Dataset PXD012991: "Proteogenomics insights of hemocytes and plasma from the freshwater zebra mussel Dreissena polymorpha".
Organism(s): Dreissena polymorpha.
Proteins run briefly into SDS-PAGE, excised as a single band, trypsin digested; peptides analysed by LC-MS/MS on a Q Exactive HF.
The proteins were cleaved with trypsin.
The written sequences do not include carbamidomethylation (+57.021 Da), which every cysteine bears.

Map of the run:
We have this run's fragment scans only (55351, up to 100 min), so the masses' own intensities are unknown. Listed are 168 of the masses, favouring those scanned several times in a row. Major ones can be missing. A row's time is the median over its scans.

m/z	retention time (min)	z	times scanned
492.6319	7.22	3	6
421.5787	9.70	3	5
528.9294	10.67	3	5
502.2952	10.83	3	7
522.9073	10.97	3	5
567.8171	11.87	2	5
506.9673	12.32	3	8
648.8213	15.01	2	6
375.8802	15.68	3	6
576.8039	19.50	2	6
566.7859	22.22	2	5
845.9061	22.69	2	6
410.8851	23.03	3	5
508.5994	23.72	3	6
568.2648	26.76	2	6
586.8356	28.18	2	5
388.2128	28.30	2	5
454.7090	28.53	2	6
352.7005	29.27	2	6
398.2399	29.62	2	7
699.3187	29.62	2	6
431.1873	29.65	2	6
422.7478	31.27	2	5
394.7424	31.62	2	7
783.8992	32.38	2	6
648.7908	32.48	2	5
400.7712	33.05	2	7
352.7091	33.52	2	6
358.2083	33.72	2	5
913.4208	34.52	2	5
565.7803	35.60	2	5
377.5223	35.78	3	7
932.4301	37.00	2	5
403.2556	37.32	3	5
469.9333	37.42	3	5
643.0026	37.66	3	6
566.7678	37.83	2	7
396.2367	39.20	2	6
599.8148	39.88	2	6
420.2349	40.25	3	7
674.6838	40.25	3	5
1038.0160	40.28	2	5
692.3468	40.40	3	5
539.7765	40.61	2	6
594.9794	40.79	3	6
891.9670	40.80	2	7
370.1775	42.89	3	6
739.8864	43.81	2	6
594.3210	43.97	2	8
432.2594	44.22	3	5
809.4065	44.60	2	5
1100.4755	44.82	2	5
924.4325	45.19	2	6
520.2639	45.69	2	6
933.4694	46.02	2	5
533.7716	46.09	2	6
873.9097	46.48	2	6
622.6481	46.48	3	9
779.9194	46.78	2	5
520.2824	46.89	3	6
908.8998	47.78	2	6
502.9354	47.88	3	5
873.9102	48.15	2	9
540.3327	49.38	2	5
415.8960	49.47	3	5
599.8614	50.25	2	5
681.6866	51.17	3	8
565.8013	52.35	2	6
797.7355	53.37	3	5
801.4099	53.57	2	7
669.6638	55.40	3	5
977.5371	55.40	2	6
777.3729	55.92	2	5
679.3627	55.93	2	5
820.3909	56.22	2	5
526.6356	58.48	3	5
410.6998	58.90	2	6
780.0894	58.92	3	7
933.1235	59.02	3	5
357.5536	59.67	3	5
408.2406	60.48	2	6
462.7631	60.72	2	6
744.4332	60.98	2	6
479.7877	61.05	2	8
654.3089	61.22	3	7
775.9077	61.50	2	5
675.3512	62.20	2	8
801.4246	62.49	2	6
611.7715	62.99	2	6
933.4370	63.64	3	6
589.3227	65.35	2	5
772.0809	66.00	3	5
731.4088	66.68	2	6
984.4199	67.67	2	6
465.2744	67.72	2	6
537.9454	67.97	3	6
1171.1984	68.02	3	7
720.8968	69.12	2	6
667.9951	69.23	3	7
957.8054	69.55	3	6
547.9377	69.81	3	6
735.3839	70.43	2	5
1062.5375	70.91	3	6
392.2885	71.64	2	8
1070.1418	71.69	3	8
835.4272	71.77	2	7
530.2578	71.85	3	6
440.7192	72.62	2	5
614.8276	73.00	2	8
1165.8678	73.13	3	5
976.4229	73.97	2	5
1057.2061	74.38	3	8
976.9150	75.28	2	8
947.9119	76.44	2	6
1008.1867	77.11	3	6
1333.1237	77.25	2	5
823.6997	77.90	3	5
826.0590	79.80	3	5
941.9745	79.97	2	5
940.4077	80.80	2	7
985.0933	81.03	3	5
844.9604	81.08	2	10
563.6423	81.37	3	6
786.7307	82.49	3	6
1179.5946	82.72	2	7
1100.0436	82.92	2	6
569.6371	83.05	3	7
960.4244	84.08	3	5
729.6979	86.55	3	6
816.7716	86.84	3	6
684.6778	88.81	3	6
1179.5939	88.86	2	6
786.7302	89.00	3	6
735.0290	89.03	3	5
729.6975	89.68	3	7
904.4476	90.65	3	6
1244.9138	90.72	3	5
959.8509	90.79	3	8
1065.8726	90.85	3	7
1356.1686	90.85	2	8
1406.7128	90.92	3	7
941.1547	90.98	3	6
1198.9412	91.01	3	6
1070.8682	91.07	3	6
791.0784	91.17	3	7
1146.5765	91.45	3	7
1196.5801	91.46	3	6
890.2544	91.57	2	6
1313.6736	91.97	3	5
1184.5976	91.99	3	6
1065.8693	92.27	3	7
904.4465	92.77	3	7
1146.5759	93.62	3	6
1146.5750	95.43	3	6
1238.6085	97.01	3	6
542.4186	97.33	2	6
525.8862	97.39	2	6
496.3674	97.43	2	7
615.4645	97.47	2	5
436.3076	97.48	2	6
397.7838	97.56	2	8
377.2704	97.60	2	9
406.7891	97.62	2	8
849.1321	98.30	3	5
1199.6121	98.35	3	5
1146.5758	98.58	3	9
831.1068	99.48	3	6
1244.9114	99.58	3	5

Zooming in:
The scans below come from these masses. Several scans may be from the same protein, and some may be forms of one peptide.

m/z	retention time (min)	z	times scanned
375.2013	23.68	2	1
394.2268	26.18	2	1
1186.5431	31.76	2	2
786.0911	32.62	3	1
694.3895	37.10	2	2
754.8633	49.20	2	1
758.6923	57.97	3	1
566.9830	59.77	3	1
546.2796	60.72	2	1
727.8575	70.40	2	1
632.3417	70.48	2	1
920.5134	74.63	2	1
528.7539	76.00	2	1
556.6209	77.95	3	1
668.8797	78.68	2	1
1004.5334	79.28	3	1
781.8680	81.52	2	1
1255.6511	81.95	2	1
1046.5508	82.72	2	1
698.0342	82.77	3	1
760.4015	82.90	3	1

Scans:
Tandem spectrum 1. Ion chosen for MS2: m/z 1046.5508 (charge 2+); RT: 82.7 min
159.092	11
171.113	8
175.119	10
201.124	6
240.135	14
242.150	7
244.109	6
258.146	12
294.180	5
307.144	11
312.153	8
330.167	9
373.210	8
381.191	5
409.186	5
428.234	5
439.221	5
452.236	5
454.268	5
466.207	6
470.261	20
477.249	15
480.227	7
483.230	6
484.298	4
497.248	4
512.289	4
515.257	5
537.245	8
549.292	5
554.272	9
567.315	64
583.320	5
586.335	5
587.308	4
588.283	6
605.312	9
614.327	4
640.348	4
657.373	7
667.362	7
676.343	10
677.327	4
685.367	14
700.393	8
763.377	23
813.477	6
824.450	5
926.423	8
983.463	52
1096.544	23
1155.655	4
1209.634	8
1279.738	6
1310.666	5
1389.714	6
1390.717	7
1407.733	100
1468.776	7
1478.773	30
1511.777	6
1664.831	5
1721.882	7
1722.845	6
Annotation: 307.144 [y2 +CK]; 477.249 [y4 +GL]; 605.312 [y5 +Q]; 676.343 [y6 +A]; 763.377 [y7 +S]; 926.423 [y8 +Y]; 983.463 [y9 +G]; 1096.544 [y10 +I]; 1209.634 [y11 +L]; 1310.666 [y12 +T]; 1407.733 [y13 +P]; 1478.773 [y14 +A]; 1664.831 [y15 +W]; 1721.882 [y16 +G]; 171.113 [b2 +GL]; 258.146 [b3 +S]; 614.327 [b6 +LGW]; 685.367 [b7 +A]; 588.283 [y5-NH3]; 1389.714 [y13-H2O]; 1390.717 [y13-NH3]; 240.135 [b3-H2O]; 667.362 [b7-H2O]; 586.335 [a6]; 657.373 [a7]; 201.124 [internal LS]; 244.109 [internal GW]; 159.092 [immonium W]
Candidate sequences:
#1 GLSLGWAPTLIGYSAQGLCK (0.99)

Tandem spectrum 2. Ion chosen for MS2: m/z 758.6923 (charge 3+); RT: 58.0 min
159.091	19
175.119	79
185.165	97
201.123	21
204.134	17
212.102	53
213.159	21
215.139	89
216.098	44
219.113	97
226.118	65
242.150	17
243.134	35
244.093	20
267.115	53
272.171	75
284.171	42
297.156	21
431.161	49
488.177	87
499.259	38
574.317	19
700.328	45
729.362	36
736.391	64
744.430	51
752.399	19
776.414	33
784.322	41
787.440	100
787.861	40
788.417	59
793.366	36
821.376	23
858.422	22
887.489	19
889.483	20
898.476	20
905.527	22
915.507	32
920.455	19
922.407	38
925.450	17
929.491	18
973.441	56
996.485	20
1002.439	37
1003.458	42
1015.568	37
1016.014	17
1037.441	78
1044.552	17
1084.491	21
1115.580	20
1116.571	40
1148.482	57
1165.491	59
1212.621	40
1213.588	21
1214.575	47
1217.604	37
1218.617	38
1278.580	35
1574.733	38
Annotation: 284.171 [y2 +HK]; 499.259 [y4 +SQ]; 793.366 [y6 +FM(ox)]; 922.407 [y7 +E]; 1037.441 [y8 +D]; 1165.491 [y9 +Q]; 1278.580 [y10 +L]; 1574.733 [y13 +PQA]; 787.861 [y13++]; 213.159 [b2 +LV]; 700.328 [b7]; 925.450 [b9 +PQ]; 996.485 [b10 +A]; 729.362 [y6-CH4SO]; 973.441 [y8-CH4SO]; 1148.482 [y9-NH3]; 1214.575 [y10-CH4SO]; 185.165 [a2]; 297.156 [internal PQA]; 431.161 [internal PM(ox)AD]
Candidate sequences:
#1 LVGPM(ox)ADPQALQDEFM(ox)SQHK (0.99)

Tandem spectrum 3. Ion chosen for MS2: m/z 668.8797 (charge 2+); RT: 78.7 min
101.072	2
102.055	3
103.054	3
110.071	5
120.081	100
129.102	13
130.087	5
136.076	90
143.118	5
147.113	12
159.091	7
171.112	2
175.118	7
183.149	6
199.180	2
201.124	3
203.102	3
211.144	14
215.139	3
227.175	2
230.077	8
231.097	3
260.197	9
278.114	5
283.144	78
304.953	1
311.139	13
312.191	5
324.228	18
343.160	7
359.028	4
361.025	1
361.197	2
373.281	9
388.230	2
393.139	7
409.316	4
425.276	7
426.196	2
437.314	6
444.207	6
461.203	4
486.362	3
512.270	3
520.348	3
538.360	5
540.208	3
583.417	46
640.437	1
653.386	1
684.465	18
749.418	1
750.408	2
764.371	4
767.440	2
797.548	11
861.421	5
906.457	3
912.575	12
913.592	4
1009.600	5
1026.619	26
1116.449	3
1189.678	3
Annotation: 147.113 [y1 +K]; 260.197 [y2 +L]; 373.281 [y3 +L]; 486.362 [y4 +L]; 583.417 [y5 +P]; 684.465 [y6 +T]; 797.548 [y7 +L]; 912.575 [y8 +D]; 1026.619 [y9 +N]; 1189.678 [y10 +Y]; 311.139 [b2 +FY]; 540.208 [b4 +ND]; 129.102 [y1-H2O]; 130.087 [y1-NH3]; 1009.600 [y9-NH3]; 283.144 [a2]; 183.149 [internal PL-CO]; 199.180 [internal LL-CO]; 211.144 [internal PL]; 215.139 [internal LT]; 227.175 [internal LL]; 230.077 [internal ND]; 278.114 [internal YN]; 312.191 [internal LTP]; 324.228 [internal PLL]; 343.160 [internal NDL]; 393.139 [internal YND]; 425.276 [internal LTPL]; 437.314 [internal PLLL]; 444.207 [internal NDLT]; 120.081 [immonium F]; 136.076 [immonium Y]
Candidate sequences:
#1 FYNDLTPLLLK (0.99)

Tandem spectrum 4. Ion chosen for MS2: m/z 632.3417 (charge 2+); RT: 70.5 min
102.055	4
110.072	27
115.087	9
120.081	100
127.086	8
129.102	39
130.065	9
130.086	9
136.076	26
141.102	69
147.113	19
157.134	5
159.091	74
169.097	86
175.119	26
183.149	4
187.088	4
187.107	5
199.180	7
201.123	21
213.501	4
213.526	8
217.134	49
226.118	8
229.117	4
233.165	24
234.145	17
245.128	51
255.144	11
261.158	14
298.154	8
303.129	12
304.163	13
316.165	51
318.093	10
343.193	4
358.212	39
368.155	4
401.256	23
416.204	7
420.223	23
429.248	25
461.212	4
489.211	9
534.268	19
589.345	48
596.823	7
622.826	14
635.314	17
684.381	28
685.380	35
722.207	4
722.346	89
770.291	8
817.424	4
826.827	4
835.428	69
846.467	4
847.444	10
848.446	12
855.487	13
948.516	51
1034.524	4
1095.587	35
Annotation: 147.113 [y1 +K]; 234.145 [y2 +S]; 420.223 [y3 +W]; 534.268 [y4 +N]; 635.314 [y5 +T]; 722.346 [y6 +S]; 835.428 [y7 +I]; 948.516 [y8 +L]; 1095.587 [y9 +F]; 596.823 [y10++ +P]; 169.097 [b2 +AP]; 316.165 [b3 +F]; 429.248 [b4 +L]; 129.102 [y1-H2O]; 130.086 [y1-NH3]; 817.424 [y7-H2O]; 298.154 [b3-H2O]; 141.102 [a2]; 401.256 [a4]; 201.123 [internal IS]; 217.134 [internal PF-CO]; 233.165 [internal FL-CO]; 245.128 [internal PF]; 261.158 [internal FL]; 303.129 [internal STN]; 358.212 [internal PFL]; 489.211 [internal STNW]; 120.081 [immonium F]; 159.091 [immonium W]
Candidate sequences:
#1 APFLISTNWSK (0.99)

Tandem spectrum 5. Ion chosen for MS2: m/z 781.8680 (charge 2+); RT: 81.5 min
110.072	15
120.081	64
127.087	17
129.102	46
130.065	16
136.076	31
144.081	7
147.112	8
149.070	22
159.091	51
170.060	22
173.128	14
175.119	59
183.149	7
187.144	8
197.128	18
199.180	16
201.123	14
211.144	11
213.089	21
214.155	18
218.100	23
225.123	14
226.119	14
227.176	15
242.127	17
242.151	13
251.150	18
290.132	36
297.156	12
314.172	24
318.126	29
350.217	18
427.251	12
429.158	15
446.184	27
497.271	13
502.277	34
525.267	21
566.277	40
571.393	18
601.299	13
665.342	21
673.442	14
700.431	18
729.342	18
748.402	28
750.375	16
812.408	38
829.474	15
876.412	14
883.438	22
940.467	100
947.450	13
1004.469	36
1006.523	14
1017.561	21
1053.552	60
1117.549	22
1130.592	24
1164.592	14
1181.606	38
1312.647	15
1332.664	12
Annotation: 175.119 [y1 +R]; 566.277 [y4 +PFM(ox)]; 729.342 [y5 +Y]; 876.412 [y6 +F]; 947.450 [y7 +A]; 1004.469 [y8 +G]; 1117.549 [y9 +L]; 318.126 [b2 +WM]; 446.184 [b3 +Q]; 502.277 [y4-CH4SO]; 665.342 [y5-CH4SO]; 812.408 [y6-CH4SO]; 940.467 [y8-CH4SO]; 1053.552 [y9-CH4SO]; 1181.606 [y10-CH4SO]; 1312.647 [y11-CH4SO]; 429.158 [b3-NH3]; 290.132 [a2]; 242.151 [internal LGA]; 120.081 [immonium F]; 136.076 [immonium Y]; 159.091 [immonium W]
Candidate sequences:
#1 WMQLGAFYPFM(ox)R (0.99)

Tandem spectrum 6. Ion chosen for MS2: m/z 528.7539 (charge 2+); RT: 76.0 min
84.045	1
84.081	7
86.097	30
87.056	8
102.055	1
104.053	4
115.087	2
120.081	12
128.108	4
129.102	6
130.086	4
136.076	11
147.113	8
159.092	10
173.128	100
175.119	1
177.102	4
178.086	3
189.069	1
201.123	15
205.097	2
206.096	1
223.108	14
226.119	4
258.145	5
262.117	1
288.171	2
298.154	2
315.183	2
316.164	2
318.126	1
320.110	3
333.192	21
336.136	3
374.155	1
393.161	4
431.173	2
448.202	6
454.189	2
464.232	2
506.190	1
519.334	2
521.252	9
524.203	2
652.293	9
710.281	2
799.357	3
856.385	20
Annotation: 147.113 [y1 +K]; 333.192 [y2 +W]; 464.232 [y3 +M]; 521.252 [y4 +G]; 652.293 [y5 +M]; 799.357 [y6 +F]; 856.385 [y7 +G]; 201.123 [b2 +TV]; 258.145 [b3 +G]; 129.102 [y1-H2O]; 130.086 [y1-NH3]; 315.183 [y2-H2O]; 316.164 [y2-NH3]; 173.128 [a2]; 177.102 [internal GF-CO]; 189.069 [internal MG]; 205.097 [internal GF]; 318.126 [internal MW]; 320.110 [internal MGM]; 336.136 [internal GFM]; 393.161 [internal GFMG]; 506.190 [internal MGMW]; 84.081 [immonium K-NH3]; 104.053 [immonium M]; 120.081 [immonium F]; 159.092 [immonium W]
Candidate sequences:
#1 TVGFMGMWK (0.70)
#2 SLGFMGMWK (0.30)
The evidence is split between these peptides.

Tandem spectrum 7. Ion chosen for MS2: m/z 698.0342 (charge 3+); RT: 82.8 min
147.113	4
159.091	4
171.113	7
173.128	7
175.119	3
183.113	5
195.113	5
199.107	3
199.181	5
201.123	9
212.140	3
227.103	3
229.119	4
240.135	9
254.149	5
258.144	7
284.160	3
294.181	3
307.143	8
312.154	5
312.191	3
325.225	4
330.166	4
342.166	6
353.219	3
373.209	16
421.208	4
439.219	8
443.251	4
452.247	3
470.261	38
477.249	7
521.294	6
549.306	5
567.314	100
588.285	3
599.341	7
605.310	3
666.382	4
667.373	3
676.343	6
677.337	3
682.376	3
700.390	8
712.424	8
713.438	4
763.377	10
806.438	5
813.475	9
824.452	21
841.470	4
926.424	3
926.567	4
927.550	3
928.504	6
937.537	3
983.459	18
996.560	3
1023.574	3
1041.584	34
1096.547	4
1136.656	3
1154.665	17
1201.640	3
Same neutral mass as scan 1, at another charge and at about the same time. Shared peaks include scan 1's b3, y2, y4, y5, y6, y7, y9 and y10.
Annotation: 147.113 [y1 +K]; 307.143 [y2 +C]; 477.249 [y4 +GL]; 605.310 [y5 +Q]; 676.343 [y6 +A]; 763.377 [y7 +S]; 983.459 [y9 +GY]; 1096.547 [y10 +I]; 171.113 [b2 +GL]; 258.144 [b3 +S]; 996.560 [b10]; 588.285 [y5-NH3]; 330.166 [y6-NH3++]; 240.135 [b3-H2O]; 353.219 [b4-H2O]; 159.091 [immonium W]
Candidate sequences:
#1 GLSLGWAPTLIGYSAQGLCK (0.99)
Probably mixed in: LSEIKEILDIIGTVPPPEK [z=3] - 201.123 [b2]; 373.209 [y3]; 443.251 [b4]; 470.261 [y4]; 567.314 [y5]; 666.382 [y6]; 700.390 [b6]; 813.475 [b7]; 824.452 [y8]; 937.537 [y9]; 1041.584 [b9]; 1154.665 [b10]

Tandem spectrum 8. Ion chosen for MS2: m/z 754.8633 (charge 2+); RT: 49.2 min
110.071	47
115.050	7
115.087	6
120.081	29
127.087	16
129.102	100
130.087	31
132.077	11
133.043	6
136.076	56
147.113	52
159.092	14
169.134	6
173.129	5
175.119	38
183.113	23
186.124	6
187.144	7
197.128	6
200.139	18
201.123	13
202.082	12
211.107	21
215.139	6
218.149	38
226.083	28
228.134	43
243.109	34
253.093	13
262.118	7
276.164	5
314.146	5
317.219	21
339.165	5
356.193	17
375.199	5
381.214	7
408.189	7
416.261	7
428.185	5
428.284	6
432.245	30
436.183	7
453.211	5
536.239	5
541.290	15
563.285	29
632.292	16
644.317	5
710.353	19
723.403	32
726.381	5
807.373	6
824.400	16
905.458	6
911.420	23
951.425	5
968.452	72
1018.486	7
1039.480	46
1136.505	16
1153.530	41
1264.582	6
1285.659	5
Annotation: 147.113 [y1 +K]; 218.149 [y2 +A]; 317.219 [y3 +V]; 432.245 [y4 +D]; 563.285 [y5 +M]; 710.353 [y6 +F]; 824.400 [y7 +N]; 911.420 [y8 +S]; 968.452 [y9 +G]; 1039.480 [y10 +A]; 1153.530 [y11 +N]; 228.134 [b2 +LN]; 356.193 [b3 +Q]; 129.102 [y1-H2O]; 130.087 [y1-NH3]; 201.123 [y2-NH3]; 807.373 [y7-NH3]; 951.425 [y9-NH3]; 1136.505 [y11-NH3]; 632.292 [y12-H2O++]; 211.107 [b2-NH3]; 339.165 [b3-NH3]; 453.211 [b4-NH3]; 200.139 [a2]; 202.082 [internal SN]; 243.109 [internal NQ]; 262.118 [internal NF]; 314.146 [internal QNA]; 428.185 [internal NQNA]; 120.081 [immonium F]
Candidate sequences:
#1 LNQNAGSNFMDVAK (0.99)

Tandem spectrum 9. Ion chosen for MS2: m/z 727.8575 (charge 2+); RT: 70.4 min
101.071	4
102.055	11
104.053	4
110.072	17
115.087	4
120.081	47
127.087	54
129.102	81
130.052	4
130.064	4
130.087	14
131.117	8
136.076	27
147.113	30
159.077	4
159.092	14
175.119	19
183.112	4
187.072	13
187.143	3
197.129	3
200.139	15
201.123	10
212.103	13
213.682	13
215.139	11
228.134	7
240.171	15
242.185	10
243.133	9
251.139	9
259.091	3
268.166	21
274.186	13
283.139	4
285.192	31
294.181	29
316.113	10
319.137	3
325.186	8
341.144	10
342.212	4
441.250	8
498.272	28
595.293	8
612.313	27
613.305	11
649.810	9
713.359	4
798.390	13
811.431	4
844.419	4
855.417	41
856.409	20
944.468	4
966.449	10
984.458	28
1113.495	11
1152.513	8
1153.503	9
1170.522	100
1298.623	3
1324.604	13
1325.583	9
Annotation: 147.113 [y1 +K]; 294.181 [y2 +F]; 441.250 [y3 +F]; 498.272 [y4 +G]; 612.313 [y5 +N]; 798.390 [y6 +W]; 855.417 [y7 +G]; 984.458 [y8 +E]; 1113.495 [y9 +E]; 1170.522 [y10 +G]; 285.192 [b2 +IK(carb)]; 342.212 [b3 +G]; 129.102 [y1-H2O]; 130.087 [y1-NH3]; 595.293 [y5-NH3]; 966.449 [y8-H2O]; 1152.513 [y10-H2O]; 1153.503 [y10-NH3]; 1324.604 [y11-NH3]; 268.166 [b2-NH3]; 325.186 [b3-NH3]; 159.077 [internal GE-CO]; 187.072 [internal GE]; 259.091 [internal EE]; 316.113 [internal GEE]; 102.055 [immonium E]; 120.081 [immonium F]; 159.092 [immonium W]
Candidate sequences:
#1 IK(carb)GEEGWNGFFK (0.60)
#2 (carb)-IKGEEGWNGFFK (0.30)
These differ only in where the modification sits.

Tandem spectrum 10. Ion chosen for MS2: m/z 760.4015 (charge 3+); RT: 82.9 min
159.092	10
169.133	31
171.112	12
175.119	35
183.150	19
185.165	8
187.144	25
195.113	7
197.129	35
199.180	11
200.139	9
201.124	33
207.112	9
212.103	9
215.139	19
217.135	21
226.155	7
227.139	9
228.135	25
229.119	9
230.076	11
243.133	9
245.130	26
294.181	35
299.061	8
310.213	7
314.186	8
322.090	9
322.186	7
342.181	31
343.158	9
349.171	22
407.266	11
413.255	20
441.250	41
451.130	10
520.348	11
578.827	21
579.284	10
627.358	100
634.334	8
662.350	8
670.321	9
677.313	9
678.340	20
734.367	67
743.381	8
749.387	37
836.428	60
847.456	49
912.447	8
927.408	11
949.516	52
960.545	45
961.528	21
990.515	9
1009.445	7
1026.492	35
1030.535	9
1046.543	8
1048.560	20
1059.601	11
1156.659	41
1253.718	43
Annotation: 349.171 [y3 +SDK]; 734.367 [y7]; 847.456 [y8 +L]; 960.545 [y9 +I]; 1059.601 [y10 +V]; 1156.659 [y11 +P]; 578.827 [y11++]; 1253.718 [y12 +P]; 627.358 [y12++]; 230.076 [b2 +ND]; 343.158 [b3 +L]; 927.408 [b8]; 1026.492 [b9 +V]; 1009.445 [b9-NH3]; 294.181 [internal VPP]; 310.213 [internal PVI]; 342.181 [internal PPF]; 407.266 [internal PPVI]; 441.250 [internal PPFV]; 520.348 [internal PPVIL]
Candidate sequences:
#1 NDLENPPFVPPVILGQSLSDK (0.99)

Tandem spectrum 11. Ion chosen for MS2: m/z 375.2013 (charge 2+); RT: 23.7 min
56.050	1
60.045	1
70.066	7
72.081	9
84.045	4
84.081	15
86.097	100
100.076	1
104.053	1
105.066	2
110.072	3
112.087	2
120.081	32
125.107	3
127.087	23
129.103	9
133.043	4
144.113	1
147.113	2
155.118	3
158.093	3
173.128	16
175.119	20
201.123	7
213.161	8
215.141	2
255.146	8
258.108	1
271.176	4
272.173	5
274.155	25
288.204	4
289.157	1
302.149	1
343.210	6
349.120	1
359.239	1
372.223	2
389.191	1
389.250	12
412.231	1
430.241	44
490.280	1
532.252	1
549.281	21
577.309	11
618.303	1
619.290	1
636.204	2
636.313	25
Annotation: no ion series assigned
Candidate sequences: no reliable match

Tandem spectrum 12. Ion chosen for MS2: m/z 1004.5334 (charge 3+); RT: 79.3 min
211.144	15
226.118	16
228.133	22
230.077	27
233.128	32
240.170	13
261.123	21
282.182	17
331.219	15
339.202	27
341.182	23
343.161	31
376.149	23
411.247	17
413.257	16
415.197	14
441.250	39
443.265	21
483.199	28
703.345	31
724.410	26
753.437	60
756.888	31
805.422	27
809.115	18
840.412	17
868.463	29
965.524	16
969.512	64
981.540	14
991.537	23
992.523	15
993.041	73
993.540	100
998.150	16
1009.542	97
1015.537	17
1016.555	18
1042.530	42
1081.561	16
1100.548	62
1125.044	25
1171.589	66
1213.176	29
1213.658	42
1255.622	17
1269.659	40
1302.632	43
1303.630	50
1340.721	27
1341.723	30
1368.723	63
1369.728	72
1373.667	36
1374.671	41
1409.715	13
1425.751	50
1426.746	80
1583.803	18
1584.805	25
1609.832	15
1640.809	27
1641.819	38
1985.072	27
Annotation: 1985.072 [y19]; 993.041 [y19++]; 230.077 [b2 +ND]; 343.161 [b3 +L]; 1302.632 [b12-NH3]; 993.540 [y19++ isotope]; 1303.630 [b12-NH3 isotope]
Candidate sequences:
#1 NDLENPPFVPPVILGQSLSDKTLCASAK via the M+1 peak (0.55)
#2 anything else (0.45)

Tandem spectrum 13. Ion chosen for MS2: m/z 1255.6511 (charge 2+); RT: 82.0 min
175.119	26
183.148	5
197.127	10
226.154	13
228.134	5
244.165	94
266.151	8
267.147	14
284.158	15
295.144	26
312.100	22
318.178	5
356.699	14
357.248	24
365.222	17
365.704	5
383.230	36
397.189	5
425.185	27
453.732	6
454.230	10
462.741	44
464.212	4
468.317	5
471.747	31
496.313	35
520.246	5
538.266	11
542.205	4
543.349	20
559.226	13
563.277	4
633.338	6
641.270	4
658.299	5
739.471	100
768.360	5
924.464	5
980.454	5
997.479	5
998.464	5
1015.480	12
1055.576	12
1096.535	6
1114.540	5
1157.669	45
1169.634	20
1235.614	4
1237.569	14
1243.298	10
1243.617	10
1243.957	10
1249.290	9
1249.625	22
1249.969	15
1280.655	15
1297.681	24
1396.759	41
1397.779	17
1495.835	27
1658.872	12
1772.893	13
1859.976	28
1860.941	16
Annotation: 244.165 [y2 +PK]; 357.248 [y3 +I]; 543.349 [y5 +SV]; 739.471 [y7 +PV]; 1055.576 [y10 +CGV]; 1169.634 [y11 +N]; 1297.681 [y12 +Q]; 1396.759 [y13 +V]; 1495.835 [y14 +V]; 1658.872 [y15 +Y]; 1859.976 [y17 +SN]; 295.144 [b2 +FF]; 1015.480 [b9]; 1114.540 [b10 +V]; 226.154 [y2-H2O]; 1280.655 [y12-NH3]; 633.338 [b6-H2O]; 997.479 [b9-H2O]; 998.464 [b9-NH3]; 1096.535 [b10-H2O]; 267.147 [a2]; 197.127 [internal VP]; 228.134 [internal VQ]; 266.151 [internal PVS-H2O]; 284.158 [internal PVS]; 318.178 [internal FLG]; 383.230 [internal VPVS]; 464.212 [internal VSNY]; 496.313 [internal PVSVI]
Candidate sequences:
#1 FFLGSVSNYVVQNCGVPVSVIPK (0.90)

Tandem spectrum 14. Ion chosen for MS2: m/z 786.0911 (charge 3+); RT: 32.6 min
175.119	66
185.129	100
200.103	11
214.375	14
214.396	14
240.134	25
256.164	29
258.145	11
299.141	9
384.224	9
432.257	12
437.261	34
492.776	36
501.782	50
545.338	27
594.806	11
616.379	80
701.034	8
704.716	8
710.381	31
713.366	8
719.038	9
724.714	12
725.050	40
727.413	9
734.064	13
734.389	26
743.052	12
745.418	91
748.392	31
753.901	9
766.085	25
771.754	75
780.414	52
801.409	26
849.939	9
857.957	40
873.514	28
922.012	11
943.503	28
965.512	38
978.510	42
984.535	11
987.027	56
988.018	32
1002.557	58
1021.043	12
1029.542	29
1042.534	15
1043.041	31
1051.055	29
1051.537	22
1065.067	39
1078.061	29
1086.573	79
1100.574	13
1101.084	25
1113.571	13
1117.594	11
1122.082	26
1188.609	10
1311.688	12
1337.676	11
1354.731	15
Annotation: no ion series assigned
Candidate sequences: no reliable match

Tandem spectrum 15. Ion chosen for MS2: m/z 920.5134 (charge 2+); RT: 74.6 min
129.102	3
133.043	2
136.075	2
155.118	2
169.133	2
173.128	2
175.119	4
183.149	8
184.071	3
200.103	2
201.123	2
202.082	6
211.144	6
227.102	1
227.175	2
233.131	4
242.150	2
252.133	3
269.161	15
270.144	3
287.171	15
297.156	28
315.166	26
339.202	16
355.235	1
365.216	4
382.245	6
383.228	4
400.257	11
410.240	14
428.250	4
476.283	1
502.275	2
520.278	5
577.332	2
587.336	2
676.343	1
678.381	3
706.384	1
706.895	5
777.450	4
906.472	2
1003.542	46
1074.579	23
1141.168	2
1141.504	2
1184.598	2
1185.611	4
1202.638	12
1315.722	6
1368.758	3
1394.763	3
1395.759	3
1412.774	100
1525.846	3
Annotation: 175.119 [y1 +R]; 476.283 [y4 +TLS]; 577.332 [y5 +T]; 678.381 [y6 +T]; 777.450 [y7 +V]; 1003.542 [y9 +PE]; 502.275 [y9++]; 1074.579 [y10 +A]; 1202.638 [y11 +Q]; 1315.722 [y12 +L]; 1412.774 [y13 +P]; 706.895 [y13++]; 1525.846 [y14 +I]; 202.082 [b3 +GGS]; 315.166 [b4 +I]; 428.250 [b5 +I]; 1185.611 [y11-NH3]; 1394.763 [y13-H2O]; 1395.759 [y13-NH3]; 184.071 [b3-H2O]; 297.156 [b4-H2O]; 410.240 [b5-H2O]; 287.171 [a4]; 400.257 [a5]; 173.128 [internal SI-CO]; 183.149 [internal IP-CO]; 200.103 [internal QA]; 201.123 [internal SI]; 211.144 [internal IP]; 227.102 [internal PE]; 227.175 [internal II]; 242.150 [internal LQ]; 339.202 [internal PLQ]
Candidate sequences:
#1 GGSIIPLQAPEVTTTLSR (0.99)

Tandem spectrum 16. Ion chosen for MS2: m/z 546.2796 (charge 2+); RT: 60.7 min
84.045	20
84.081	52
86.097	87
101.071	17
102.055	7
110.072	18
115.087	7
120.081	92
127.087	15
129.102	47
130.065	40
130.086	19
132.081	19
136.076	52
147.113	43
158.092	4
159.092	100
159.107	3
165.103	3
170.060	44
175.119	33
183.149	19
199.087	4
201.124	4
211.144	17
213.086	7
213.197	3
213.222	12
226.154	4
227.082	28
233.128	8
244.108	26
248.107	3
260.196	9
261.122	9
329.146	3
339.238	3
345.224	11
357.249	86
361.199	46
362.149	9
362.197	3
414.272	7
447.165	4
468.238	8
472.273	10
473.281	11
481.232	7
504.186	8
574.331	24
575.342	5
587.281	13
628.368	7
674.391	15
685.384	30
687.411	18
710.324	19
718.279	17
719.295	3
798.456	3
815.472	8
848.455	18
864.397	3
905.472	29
Annotation: 147.113 [y1 +K]; 260.196 [y2 +L]; 357.249 [y3 +P]; 472.273 [y4 +D]; 628.368 [y6 +GV]; 685.384 [y7 +G]; 848.455 [y8 +Y]; 905.472 [y9 +G]; 244.108 [b2 +WG]; 129.102 [y1-H2O]; 130.086 [y1-NH3]; 339.238 [y3-H2O]; 329.146 [internal GGVD]; 84.081 [immonium K-NH3]; 86.097 [immonium L/I]; 136.076 [immonium Y]; 159.092 [immonium W]
Candidate sequences:
#1 WGYGGVDPLK (0.99)
Probably mixed in: KTLAPYFQLTQAVR [z=3] - 175.119 [y1]; 345.224 [y3]; 414.272 [b4]; 473.281 [y4]; 574.331 [y5]; 674.391 [b6]; 687.411 [y6]; 815.472 [y7]

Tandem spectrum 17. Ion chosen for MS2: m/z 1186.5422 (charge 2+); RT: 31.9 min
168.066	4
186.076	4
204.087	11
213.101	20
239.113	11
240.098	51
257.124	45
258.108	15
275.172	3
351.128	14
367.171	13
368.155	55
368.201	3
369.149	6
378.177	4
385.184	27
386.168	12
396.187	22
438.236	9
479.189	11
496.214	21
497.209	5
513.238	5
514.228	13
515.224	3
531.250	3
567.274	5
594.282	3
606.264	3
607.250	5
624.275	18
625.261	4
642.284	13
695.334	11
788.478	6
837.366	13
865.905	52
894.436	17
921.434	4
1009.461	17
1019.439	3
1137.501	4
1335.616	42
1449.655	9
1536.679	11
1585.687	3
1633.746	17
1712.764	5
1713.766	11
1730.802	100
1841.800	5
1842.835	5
Annotation: no ion series assigned
Candidate sequences: none found

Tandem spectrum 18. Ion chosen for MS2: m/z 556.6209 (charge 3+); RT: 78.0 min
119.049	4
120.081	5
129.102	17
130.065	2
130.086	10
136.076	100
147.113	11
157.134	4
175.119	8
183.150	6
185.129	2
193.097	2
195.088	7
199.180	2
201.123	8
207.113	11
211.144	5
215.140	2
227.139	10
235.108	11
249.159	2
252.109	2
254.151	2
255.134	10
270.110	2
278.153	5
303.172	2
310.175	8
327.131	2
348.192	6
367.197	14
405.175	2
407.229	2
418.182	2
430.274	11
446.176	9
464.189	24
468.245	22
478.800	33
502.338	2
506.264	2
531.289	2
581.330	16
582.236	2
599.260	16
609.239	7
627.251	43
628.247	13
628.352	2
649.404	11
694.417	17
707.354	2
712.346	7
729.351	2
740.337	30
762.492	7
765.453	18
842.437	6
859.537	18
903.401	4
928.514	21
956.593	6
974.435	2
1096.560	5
Annotation: 147.113 [y1 +K]; 310.175 [y2 +Y]; 367.197 [y3 +G]; 468.245 [y4 +T]; 581.330 [y5 +L]; 694.417 [y6 +L]; 765.453 [y7 +A]; 928.514 [y8 +Y]; 195.088 [b2 +HG]; 252.109 [b3 +G]; 464.189 [b5 +PD]; 627.251 [b6 +Y]; 740.337 [b7 +I]; 903.401 [b8 +Y]; 974.435 [b9 +A]; 129.102 [y1-H2O]; 130.086 [y1-NH3]; 446.176 [b5-H2O]; 609.239 [b6-H2O]; 599.260 [a6]; 712.346 [a7]; 157.134 [internal AL-CO]; 185.129 [internal AL]; 207.113 [internal YA-CO]; 215.140 [internal LT]; 235.108 [internal YA]; 270.110 [internal GPD]; 327.131 [internal GGPD]; 348.192 [internal IYA]; 136.076 [immonium Y]
Candidate sequences:
#1 HGGPDYIYALLTGYK (0.99)

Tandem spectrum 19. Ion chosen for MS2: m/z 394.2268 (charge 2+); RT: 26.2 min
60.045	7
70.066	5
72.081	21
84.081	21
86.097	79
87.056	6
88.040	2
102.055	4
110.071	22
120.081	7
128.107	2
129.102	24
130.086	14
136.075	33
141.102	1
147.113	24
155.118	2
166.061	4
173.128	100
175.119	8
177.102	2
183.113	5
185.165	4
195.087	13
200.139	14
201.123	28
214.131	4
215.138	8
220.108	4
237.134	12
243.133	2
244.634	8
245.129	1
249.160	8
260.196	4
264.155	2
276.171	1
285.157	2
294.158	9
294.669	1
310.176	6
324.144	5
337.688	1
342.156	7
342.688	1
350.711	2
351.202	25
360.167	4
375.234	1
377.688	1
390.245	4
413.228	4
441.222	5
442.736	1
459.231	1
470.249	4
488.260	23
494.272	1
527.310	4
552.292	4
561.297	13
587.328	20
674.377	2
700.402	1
Annotation: 147.113 [y1 +K]; 351.202 [y3 +GF]; 488.260 [y4 +H]; 244.634 [y4++]; 587.328 [y5 +V]; 350.711 [y6++ +L]; 201.123 [b2 +SL]; 494.272 [b5 +VHG]; 129.102 [y1-H2O]; 130.086 [y1-NH3]; 276.171 [y2-H2O]; 470.249 [y4-H2O]; 183.113 [b2-H2O]; 60.045 [a1]; 173.128 [a2]; 195.087 [internal HG]; 237.134 [internal VH]; 294.158 [internal VHG]; 342.156 [internal HGF]; 441.222 [internal VHGF]; 72.081 [immonium V]; 84.081 [immonium K-NH3]; 86.097 [immonium L/I]; 110.071 [immonium H]; 120.081 [immonium F]
Candidate sequences:
#1 SLVHGFK (0.99)

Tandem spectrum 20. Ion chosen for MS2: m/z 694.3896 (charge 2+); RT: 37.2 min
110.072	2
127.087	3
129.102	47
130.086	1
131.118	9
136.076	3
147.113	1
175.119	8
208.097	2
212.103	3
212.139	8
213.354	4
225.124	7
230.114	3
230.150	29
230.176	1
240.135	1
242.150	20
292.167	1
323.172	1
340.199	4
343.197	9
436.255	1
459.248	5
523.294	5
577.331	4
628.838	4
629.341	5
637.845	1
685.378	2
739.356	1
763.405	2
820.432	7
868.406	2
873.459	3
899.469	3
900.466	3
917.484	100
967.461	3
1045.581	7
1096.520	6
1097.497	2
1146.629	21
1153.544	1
Annotation: 175.119 [y1 +R]; 577.331 [y5]; 763.405 [y6 +W]; 820.432 [y7 +G]; 917.484 [y8 +P]; 459.248 [y8++]; 1045.581 [y9 +K]; 523.294 [y9++]; 1146.629 [y10 +T]; 637.845 [y11++ +Q]; 242.150 [b2 +IQ]; 343.197 [b3 +T]; 899.469 [y8-H2O]; 900.466 [y8-NH3]; 628.838 [y11-H2O++]; 225.124 [b2-NH3]; 685.378 [parent-H2O++]; 212.103 [internal QT-H2O]; 212.139 [internal TK-H2O]; 230.114 [internal QT]; 230.150 [internal TK]; 629.341 [y11-H2O++ isotope]
Candidate sequences:
#1 IQTKPGWSTTLR (0.99)

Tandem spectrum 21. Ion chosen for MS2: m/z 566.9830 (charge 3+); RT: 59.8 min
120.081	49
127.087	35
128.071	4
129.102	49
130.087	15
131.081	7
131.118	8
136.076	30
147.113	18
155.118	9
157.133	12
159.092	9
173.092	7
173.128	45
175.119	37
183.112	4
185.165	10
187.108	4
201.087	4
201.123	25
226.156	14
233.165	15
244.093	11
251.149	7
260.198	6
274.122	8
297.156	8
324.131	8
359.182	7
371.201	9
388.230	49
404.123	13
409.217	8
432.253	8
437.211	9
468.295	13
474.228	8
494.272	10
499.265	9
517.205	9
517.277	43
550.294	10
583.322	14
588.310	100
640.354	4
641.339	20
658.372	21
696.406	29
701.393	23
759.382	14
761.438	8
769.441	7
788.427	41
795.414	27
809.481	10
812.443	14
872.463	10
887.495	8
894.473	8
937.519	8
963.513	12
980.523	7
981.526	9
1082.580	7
Annotation: 175.119 [y1 +R]; 388.230 [y4 +GGV]; 517.277 [y5 +E]; 588.310 [y6 +A]; 701.393 [y7 +I]; 788.427 [y8 +S]; 887.495 [y9 +V]; 201.123 [b2 +SL]; 494.272 [b5 +VHG]; 641.339 [b6 +F]; 812.443 [b7 +K(carb)]; 371.201 [y4-NH3]; 499.265 [y5-H2O]; 183.112 [b2-H2O]; 795.414 [b7-NH3]; 980.523 [b9-H2O]; 583.322 [b11-NH3++]; 173.128 [a2]; 173.092 [internal AE-CO]; 187.108 [internal VS]; 201.087 [internal AE]; 244.093 [internal EGG]; 120.081 [immonium F]
Candidate sequences:
#1 SLVHGFK(carb)VSIAEGGVR (0.90)

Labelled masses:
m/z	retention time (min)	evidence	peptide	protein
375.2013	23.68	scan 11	unknown	-
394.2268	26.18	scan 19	SLVHGFK	Phosphate carrier protein, mitochondrial (A0A9D4MIA6)
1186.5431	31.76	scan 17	unknown	-
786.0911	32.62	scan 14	unknown	-
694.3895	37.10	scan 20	IQTKPGWSTTLR	Phosphate carrier protein, mitochondrial (A0A9D4MIA6)
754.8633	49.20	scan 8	LNQNAGSNFMDVAK	a variant or close relative of Phosphate carrier protein, mitochondrial (A0A9D4MIA6)
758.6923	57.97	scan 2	LVGPM(ox)ADPQALQDEFM(ox)SQHK	UspA domain-containing protein (A0A9D4GTN8)
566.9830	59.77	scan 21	SLVHGFK(carb)VSIAEGGVR	Phosphate carrier protein, mitochondrial (A0A9D4MIA6)
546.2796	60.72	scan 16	WGYGGVDPLK	P-type domain-containing protein (A0A9D4LRZ4)
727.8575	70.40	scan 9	IK(carb)GEEGWNGFFK (site uncertain)	Phosphate carrier protein, mitochondrial (A0A9D4MIA6)
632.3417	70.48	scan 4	APFLISTNWSK	P-type domain-containing protein (A0A9D4LRZ4)
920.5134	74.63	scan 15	GGSIIPLQAPEVTTTLSR	P-type domain-containing protein (A0A9D4LRZ4)
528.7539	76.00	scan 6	TVGFMGMWK (uncertain)	a variant or close relative of Phosphate carrier protein, mitochondrial (A0A9D4MIA6), if the peptide is right
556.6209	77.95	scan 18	HGGPDYIYALLTGYK	Cytochrome c domain-containing protein (A0A9D4EBV1)
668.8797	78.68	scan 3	FYNDLTPLLLK	Uncharacterized protein (A0A9D4CV33)
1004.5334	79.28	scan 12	NDLENPPFVPPVILGQSLSDKTLCASAK via the M+1 peak (uncertain)	P-type domain-containing protein (A0A9D4LRZ4), if the peptide is right
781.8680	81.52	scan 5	WMQLGAFYPFM(ox)R	P-type domain-containing protein (A0A9D4LRZ4)
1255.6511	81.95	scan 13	FFLGSVSNYVVQNCGVPVSVIPK	UspA domain-containing protein (A0A9D4GTN8)
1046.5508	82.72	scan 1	GLSLGWAPTLIGYSAQGLCK	Phosphate carrier protein, mitochondrial (A0A9D4MIA6)
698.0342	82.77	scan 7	GLSLGWAPTLIGYSAQGLCK	Phosphate carrier protein, mitochondrial (A0A9D4MIA6)
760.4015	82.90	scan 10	NDLENPPFVPPVILGQSLSDK	P-type domain-containing protein (A0A9D4LRZ4)

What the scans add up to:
- Scans 1, 7, 8, 9, 19, 20 and 21: 6 peptides of Phosphate carrier protein, mitochondrial (DPMN_000466, A0A9D4MIA6) or of its close relatives. Scan 6 may belong here too.
- Scans 2 and 13: 2 peptides of UspA domain-containing protein (DPMN_121496, A0A9D4GTN8). These scans cover residues 3-22 and 81-103 of its 107 residues.
- Scans 4, 5, 10, 15 and 16: 5 peptides of P-type domain-containing protein (DPMN_025947, A0A9D4LRZ4). These scans cover residues 278-288, 389-398, 551-571, 677-688 and 821-838 of its 954 residues. Scan 12 may belong here too.